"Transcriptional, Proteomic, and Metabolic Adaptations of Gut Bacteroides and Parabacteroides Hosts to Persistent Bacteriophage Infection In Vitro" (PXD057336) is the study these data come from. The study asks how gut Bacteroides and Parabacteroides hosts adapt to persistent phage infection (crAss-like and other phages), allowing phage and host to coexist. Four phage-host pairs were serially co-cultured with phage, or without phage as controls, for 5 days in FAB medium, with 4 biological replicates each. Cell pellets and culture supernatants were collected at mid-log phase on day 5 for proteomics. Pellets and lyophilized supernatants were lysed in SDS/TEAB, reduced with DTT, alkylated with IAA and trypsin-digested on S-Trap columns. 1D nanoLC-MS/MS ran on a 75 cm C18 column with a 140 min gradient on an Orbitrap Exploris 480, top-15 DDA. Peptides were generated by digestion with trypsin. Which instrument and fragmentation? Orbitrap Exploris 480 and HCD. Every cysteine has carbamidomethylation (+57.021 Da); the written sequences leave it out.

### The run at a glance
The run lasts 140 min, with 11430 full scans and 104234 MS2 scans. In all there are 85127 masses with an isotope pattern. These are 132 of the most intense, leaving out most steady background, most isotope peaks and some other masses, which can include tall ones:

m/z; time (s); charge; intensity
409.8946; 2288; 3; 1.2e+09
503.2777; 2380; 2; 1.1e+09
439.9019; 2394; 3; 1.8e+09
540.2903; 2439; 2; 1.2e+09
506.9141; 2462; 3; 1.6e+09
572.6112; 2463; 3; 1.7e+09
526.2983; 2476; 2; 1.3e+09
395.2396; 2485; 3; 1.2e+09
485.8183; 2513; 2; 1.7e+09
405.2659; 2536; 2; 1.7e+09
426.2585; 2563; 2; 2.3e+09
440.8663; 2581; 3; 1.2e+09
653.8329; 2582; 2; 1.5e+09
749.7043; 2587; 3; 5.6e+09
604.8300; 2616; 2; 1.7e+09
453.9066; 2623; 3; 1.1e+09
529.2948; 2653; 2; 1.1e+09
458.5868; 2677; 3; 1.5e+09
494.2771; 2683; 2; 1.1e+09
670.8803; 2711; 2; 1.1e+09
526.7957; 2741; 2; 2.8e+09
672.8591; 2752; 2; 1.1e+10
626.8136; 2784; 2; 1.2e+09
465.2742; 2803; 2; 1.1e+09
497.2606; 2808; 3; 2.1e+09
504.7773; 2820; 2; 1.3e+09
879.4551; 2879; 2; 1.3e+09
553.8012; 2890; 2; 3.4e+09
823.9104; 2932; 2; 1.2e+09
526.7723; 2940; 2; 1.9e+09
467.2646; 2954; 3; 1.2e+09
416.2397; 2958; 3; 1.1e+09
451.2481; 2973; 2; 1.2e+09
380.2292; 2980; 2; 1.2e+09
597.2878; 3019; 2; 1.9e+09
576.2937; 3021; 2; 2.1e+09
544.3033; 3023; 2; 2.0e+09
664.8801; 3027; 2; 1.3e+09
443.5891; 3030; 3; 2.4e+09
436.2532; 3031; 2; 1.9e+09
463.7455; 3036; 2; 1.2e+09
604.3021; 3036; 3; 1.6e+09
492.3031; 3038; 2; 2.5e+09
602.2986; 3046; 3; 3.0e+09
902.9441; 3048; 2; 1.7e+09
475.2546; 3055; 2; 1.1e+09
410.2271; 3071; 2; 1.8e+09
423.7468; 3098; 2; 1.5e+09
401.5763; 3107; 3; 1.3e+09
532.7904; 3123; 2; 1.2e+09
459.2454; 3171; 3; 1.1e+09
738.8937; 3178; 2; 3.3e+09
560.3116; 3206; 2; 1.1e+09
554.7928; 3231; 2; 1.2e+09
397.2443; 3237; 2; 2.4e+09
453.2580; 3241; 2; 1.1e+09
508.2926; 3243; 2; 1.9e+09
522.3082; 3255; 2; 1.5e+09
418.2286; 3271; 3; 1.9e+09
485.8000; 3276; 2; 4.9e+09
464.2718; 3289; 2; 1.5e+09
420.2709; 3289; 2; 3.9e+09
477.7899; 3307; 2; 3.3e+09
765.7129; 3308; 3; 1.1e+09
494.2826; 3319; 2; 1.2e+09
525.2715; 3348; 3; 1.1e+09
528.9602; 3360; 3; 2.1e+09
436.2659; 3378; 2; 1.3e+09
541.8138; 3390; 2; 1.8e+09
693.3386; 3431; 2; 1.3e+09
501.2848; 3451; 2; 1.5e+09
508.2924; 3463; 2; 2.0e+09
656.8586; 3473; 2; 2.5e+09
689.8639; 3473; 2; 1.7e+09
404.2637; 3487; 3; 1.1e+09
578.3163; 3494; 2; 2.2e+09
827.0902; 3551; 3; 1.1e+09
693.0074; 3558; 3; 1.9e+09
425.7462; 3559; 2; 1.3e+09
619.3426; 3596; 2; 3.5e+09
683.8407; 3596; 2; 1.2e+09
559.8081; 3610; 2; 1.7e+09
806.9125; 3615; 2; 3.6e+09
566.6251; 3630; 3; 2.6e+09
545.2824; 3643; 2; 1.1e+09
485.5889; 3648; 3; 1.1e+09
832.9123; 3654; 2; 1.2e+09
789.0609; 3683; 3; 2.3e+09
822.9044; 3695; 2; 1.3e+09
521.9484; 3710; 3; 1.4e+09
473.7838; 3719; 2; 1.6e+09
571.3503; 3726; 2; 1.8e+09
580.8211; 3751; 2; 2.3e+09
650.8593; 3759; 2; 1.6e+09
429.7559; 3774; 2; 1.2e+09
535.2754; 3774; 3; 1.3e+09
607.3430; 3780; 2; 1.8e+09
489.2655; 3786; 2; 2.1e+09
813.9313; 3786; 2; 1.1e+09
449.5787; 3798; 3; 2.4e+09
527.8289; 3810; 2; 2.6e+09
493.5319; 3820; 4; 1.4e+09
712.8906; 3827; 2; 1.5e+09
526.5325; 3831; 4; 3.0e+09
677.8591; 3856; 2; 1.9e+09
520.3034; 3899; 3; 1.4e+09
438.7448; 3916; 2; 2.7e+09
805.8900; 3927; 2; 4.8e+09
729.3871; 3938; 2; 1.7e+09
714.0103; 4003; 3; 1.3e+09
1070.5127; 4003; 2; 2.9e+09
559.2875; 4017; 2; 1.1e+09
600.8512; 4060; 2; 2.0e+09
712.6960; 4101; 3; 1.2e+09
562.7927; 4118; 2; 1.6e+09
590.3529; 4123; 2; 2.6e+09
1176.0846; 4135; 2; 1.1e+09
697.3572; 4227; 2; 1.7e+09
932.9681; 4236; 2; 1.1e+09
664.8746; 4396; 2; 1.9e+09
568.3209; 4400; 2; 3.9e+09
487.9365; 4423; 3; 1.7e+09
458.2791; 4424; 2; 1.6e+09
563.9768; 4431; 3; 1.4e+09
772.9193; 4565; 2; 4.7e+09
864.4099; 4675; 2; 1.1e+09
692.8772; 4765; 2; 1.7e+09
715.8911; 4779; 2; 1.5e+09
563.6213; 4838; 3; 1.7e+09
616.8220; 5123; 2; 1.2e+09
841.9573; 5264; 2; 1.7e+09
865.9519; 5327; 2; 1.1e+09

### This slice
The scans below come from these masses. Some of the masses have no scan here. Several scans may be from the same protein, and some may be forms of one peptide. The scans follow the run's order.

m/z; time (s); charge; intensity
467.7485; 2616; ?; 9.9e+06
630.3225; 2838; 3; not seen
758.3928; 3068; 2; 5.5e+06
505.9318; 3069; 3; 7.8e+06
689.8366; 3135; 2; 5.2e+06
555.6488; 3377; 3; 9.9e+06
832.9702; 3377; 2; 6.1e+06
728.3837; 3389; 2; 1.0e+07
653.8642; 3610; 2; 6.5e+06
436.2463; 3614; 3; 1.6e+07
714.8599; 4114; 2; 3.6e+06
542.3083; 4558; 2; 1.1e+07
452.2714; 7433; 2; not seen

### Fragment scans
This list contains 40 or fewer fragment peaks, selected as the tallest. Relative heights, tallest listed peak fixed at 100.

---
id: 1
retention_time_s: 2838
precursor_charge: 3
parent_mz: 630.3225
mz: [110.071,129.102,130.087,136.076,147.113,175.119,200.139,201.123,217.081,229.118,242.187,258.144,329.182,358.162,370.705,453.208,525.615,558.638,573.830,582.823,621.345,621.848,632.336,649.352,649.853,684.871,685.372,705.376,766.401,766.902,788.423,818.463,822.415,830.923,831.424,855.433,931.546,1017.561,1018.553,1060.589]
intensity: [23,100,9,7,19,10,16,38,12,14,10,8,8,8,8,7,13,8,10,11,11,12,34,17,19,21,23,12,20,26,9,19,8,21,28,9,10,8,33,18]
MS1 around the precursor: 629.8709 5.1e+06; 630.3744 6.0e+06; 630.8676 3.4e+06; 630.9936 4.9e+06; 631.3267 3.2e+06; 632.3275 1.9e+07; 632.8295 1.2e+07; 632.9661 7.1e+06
Fragment assignments:
y(1) +R: 175.12
y(12)^2: 649.35
y(13)^2 +A: 684.87
y(14)^2 +Y: 766.40
y(15)^2 +E: 830.92
b(2) +DI: 229.12
b(3) +E: 358.16
y(15)-NH3^2: 822.42
a(2): 201.12
Imm-Y: 136.08
y(12)^2 iso1: 649.85
y(13)^2 iso1: 685.37
y(14)^2 iso1: 766.90
y(15)^2 iso1: 831.42
Candidates, best first:
#1 DIEYAGGGNDREKIPVR, probability 0.90
Further peaks fit a co-eluting peptide: AKEIIATVSAEK (2+, m/z 630.36): y(1) 147.11, b(2) 200.14, b(3) 329.18, y(7) 705.38, y(8) 818.46, y(9) 931.55, y(10) 1060.59

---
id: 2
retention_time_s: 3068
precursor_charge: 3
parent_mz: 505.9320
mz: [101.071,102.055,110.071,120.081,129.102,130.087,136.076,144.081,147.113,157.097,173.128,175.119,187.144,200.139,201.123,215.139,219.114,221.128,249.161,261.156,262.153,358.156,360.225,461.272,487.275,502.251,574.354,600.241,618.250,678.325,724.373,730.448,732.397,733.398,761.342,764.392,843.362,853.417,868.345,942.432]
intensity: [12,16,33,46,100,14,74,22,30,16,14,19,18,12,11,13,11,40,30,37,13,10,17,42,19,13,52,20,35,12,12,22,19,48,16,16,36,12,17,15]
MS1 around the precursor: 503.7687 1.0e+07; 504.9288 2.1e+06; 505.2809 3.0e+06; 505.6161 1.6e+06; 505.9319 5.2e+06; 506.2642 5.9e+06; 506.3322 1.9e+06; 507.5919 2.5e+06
Fragment assignments:
y(1) +K: 147.11
y(2) +N: 261.16
y(3) +V: 360.23
y(4) +T: 461.27
y(5) +L: 574.35
y(7) +GV: 730.45
b(5): 618.25
b(6)^2 +P: 358.16
b(8) +AG: 843.36
b(9) +V: 942.43
y(1)-H2O: 129.10
y(1)-NH3: 130.09
b(5)-H2O: 600.24
a(1): 102.06
int GV: 157.10
int TV-CO: 173.13
int LT-CO: 187.14
int TV: 201.12
int LT: 215.14
Imm-H: 110.07
Imm-Y: 136.08
Candidates, best first:
#1 ESHYTPAGVLTVNK, probability 0.99

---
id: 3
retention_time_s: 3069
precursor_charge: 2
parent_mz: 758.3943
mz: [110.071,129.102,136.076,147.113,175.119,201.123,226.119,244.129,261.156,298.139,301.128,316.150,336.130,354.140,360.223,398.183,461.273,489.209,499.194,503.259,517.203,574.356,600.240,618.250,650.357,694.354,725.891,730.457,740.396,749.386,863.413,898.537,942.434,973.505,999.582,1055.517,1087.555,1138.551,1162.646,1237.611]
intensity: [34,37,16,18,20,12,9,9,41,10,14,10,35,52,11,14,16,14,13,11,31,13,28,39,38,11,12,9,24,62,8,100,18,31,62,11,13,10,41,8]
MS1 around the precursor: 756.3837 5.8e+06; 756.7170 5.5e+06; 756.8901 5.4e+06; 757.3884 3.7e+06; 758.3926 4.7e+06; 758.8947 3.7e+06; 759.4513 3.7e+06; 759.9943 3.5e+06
The same neutral mass as scan 2, at another charge and at about the same time. The peaks in common include scan 2's b(5), b(9), y(1), y(2), y(3), y(4) and y(5).
Fragment assignments:
y(1) +K: 147.11
y(2) +N: 261.16
y(3) +V: 360.22
y(4) +T: 461.27
y(5) +L: 574.36
y(9): 898.54
y(10) +T: 999.58
y(11) +Y: 1162.65
y(12)^2 +H: 650.36
b(3) +ESH: 354.14
b(4) +Y: 517.20
b(5) +T: 618.25
b(9): 942.43
b(10) +L: 1055.52
y(1)-H2O: 129.10
y(2)-NH3: 244.13
b(3)-H2O: 336.13
b(4)-H2O: 499.19
b(5)-H2O: 600.24
b(11)-H2O: 1138.55
b(12)-H2O: 1237.61
a(4): 489.21
prec-H2O^2: 749.39
int TV: 201.12
int PAG: 226.12
int HY: 301.13
Imm-H: 110.07
Imm-Y: 136.08
Candidates, best first:
#1 ESHYTPAGVLTVNK, probability 0.99

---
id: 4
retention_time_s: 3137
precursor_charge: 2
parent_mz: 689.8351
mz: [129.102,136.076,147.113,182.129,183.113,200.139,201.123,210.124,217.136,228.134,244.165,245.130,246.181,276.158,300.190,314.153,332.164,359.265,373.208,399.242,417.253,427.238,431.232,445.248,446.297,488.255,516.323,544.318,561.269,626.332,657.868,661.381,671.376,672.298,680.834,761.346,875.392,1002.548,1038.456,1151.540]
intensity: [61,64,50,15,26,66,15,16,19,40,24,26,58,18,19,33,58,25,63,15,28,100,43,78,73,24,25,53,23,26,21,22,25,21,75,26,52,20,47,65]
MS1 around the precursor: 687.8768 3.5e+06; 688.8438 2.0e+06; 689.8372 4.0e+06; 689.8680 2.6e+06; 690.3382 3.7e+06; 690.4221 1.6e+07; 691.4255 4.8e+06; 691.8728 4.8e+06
Fragment assignments:
y(1) +K: 147.11
y(2) +E: 276.16
y(3) +P: 373.21
y(5) +GM: 561.27
y(7) +AE: 761.35
y(8) +N: 875.39
y(9) +Y: 1038.46
y(10) +L: 1151.54
b(2) +QV: 228.13
y(1)-H2O: 129.10
y(6)-H2O: 672.30
b(2)-H2O: 210.12
a(2): 200.14
prec-H2O^2: 680.83
Imm-Y: 136.08
Candidates, best first:
#1 QVLYNAEGMPEK, probability 0.99

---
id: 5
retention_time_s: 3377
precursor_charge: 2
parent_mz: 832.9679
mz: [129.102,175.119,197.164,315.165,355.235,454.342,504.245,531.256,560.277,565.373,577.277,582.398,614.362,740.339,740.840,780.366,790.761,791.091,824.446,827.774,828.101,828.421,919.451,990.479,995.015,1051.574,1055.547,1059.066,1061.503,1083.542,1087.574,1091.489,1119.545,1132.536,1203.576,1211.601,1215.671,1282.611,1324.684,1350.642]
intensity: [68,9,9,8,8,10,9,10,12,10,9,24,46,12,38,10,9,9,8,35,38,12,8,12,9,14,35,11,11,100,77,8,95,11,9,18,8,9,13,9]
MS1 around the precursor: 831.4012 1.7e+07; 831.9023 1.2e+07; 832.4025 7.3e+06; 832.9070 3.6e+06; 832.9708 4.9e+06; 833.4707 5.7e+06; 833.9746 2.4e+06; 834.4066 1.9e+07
Fragment assignments:
y(1) +R: 175.12
y(6): 614.36
y(11): 1083.54
y(12) +Q: 1211.60
y(13) +L: 1324.68
b(4): 454.34
b(5) +Q: 582.40
b(10): 1051.57
b(5)-NH3: 565.37
int LLQ: 355.24
Candidates, best first:
#1 KVLLQPEGADPVGSVR, probability 0.90

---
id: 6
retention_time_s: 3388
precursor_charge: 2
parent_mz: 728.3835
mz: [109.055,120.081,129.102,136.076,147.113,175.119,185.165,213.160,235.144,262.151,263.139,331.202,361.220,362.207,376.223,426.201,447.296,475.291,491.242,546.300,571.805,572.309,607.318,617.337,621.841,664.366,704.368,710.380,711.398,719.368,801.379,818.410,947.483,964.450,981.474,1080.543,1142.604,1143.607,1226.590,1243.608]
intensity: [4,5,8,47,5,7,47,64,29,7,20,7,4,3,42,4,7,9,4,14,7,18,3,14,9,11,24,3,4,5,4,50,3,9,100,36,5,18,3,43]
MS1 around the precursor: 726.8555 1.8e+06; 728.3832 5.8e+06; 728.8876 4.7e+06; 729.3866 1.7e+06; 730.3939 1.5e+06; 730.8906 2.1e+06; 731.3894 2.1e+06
Fragment assignments:
y(1) +R: 175.12
y(2) +S: 262.15
y(3) +V: 361.22
y(5) +GQ: 546.30
y(6) +A: 617.34
y(7) +S: 704.37
y(8) +N: 818.41
y(9) +Y: 981.47
y(9)^2: 491.24
y(10) +V: 1080.54
y(11) +Y: 1243.61
b(2) +LV: 213.16
b(3) +Y: 376.22
b(4) +V: 475.29
y(8)-NH3: 801.38
y(9)-NH3: 964.45
y(11)-NH3: 1226.59
a(2): 185.17
a(4): 447.30
int VY-CO: 235.14
int VY: 263.14
int VYV: 362.21
int YVY: 426.20
Imm-Y: 136.08
Candidates, best first:
#1 LVYVYNSAGQVSR, probability 0.99

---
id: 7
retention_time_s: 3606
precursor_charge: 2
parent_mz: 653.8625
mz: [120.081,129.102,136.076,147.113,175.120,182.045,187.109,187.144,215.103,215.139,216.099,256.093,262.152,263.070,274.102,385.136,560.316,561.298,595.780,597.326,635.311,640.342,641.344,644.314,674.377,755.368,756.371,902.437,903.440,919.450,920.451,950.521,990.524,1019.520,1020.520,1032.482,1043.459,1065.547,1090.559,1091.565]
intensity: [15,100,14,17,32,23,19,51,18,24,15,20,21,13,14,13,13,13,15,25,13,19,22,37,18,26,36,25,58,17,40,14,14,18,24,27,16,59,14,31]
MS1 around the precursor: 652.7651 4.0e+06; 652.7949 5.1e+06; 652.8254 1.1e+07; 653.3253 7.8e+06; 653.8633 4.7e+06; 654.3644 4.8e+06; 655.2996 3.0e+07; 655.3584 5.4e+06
Fragment assignments:
y(1) +K: 147.11
y(6): 674.38
y(8) +YI: 950.52
y(9) +D: 1065.55
y(10)^2 +K: 597.33
y(1)-H2O: 129.10
Imm-Y: 136.08
Candidates, best first:
#1 IKDYILDGEIK, probability 0.90

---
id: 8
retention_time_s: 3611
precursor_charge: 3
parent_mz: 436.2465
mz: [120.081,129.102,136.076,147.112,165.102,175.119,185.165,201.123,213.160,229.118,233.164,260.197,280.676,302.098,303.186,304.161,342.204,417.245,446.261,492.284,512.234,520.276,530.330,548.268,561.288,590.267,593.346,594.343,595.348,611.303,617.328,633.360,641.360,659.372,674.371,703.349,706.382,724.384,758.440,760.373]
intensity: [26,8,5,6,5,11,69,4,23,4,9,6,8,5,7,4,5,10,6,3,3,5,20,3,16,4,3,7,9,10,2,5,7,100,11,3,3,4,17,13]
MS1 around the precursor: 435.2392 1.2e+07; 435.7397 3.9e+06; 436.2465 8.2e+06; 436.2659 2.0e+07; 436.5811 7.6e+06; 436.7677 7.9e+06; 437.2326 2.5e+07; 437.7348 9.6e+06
Fragment assignments:
y(1) +K: 147.11
y(2) +I: 260.20
y(4) +GE: 446.26
y(5) +D: 561.29
y(6) +L: 674.37
b(4): 520.28
b(5) +I: 633.36
y(1)-H2O: 129.10
a(4): 492.28
Imm-Y: 136.08
Candidates, best first:
#1 IKDYILDGEIK, probability 0.90
Further peaks fit a co-eluting peptide: LVEIIER (2+, m/z 436.27): y(1) 175.12, b(2) 213.16, y(2) 304.16, b(3) 342.20, y(3) 417.25, y(4) 530.33, y(5) 659.37, y(6) 758.44

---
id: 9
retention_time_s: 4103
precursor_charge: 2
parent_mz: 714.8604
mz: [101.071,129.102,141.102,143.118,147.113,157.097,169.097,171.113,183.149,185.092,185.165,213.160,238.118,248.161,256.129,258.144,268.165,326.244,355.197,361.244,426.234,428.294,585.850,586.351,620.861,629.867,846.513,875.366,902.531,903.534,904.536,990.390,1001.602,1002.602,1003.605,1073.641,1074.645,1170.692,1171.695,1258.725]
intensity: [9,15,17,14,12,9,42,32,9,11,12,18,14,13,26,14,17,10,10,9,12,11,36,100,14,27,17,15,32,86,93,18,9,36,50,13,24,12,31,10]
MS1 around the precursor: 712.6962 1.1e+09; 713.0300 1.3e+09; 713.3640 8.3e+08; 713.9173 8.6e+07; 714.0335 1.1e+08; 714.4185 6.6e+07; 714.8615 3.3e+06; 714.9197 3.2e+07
Fragment assignments:
y(8): 875.37
y(9) +D: 990.39
b(2) +VI: 213.16
b(3) +L: 326.24
a(2): 185.17
Candidates, best first:
#1 VILIDGPDGNMER, probability 0.90
Further peaks fit a co-eluting peptide: VASPAVGGSINIITK (2+, m/z 713.92): y(1) 147.11, b(2) 171.11, y(2) 248.16, b(3) 258.14, b(4) 355.20, y(3) 361.24, b(5) 426.23, y(9) 902.53, y(10) 1001.60

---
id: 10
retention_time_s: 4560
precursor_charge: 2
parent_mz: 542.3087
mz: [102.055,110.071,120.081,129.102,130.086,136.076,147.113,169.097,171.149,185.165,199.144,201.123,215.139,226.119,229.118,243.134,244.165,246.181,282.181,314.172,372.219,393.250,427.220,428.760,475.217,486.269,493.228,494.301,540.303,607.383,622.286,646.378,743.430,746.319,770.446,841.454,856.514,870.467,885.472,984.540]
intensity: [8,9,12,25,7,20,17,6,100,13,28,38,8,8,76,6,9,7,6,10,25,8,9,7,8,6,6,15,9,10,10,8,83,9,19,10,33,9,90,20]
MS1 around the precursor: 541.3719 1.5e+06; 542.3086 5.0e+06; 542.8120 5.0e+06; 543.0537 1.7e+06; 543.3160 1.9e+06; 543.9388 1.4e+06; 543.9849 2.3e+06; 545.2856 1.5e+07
Fragment assignments:
y(1) +K: 147.11
y(2) +V: 246.18
y(3) +F: 393.25
y(4) +T: 494.30
y(5) +I: 607.38
y(6) +Y: 770.45
y(7) +D: 885.47
y(8) +V: 984.54
b(2) +VV: 199.14
b(3) +D: 314.17
y(1)-H2O: 129.10
y(1)-NH3: 130.09
a(2): 171.15
int IT: 215.14
int DYIT: 493.23
Imm-F: 120.08
Imm-Y: 136.08
Candidates, best first:
#1 VVDYITFVK, probability 0.99

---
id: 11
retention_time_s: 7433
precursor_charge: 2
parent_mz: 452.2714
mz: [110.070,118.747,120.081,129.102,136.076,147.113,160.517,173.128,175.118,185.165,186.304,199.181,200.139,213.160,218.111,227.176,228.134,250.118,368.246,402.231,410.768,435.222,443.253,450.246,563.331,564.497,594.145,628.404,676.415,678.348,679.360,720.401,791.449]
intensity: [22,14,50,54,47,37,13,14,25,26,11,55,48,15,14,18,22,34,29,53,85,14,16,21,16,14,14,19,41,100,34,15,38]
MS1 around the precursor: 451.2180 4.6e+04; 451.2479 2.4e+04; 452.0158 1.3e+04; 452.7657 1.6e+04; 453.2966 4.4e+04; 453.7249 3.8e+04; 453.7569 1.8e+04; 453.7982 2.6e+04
Fragment assignments: none
Candidates, best first: no confident match

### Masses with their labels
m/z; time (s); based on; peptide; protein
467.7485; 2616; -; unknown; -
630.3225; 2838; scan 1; DIEYAGGGNDREKIPVR; RHS repeat protein (A0AAQ0LKT9)
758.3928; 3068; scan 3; ESHYTPAGVLTVNK; RHS repeat protein (A0AAQ0LKT9)
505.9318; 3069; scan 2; ESHYTPAGVLTVNK; RHS repeat protein (A0AAQ0LKT9)
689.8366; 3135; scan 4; QVLYNAEGMPEK; RHS repeat protein (A0AAQ0LKT9)
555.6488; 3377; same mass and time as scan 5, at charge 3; KVLLQPEGADPVGSVR; RHS repeat protein (A0AAQ0LKT9)
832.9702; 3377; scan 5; KVLLQPEGADPVGSVR; RHS repeat protein (A0AAQ0LKT9)
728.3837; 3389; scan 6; LVYVYNSAGQVSR; RHS repeat protein (A0AAQ0LKT9)
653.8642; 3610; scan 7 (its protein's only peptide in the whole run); IKDYILDGEIK; MotA/TolQ/ExbB proton channel family protein (A0A3E4KYJ1) (rests on one peptide)
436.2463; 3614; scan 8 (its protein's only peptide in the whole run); IKDYILDGEIK; MotA/TolQ/ExbB proton channel family protein (A0A3E4KYJ1) (rests on one peptide)
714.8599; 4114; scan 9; VILIDGPDGNMER; RHS repeat protein (A0AAQ0LKT9)
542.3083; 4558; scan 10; VVDYITFVK; RHS repeat protein (A0AAQ0LKT9)
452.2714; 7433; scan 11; unknown; -

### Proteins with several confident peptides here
- Scans 1, 2, 3, 4, 5, 6, 9 and 10: 7 peptides of RHS repeat protein (DWX27_18540, A0AAQ0LKT9, Bacteroides intestinalis). These scans cover residues 56-64, 87-99, 166-190, 256-272, 342-355 and 421-436 of its 522 residues.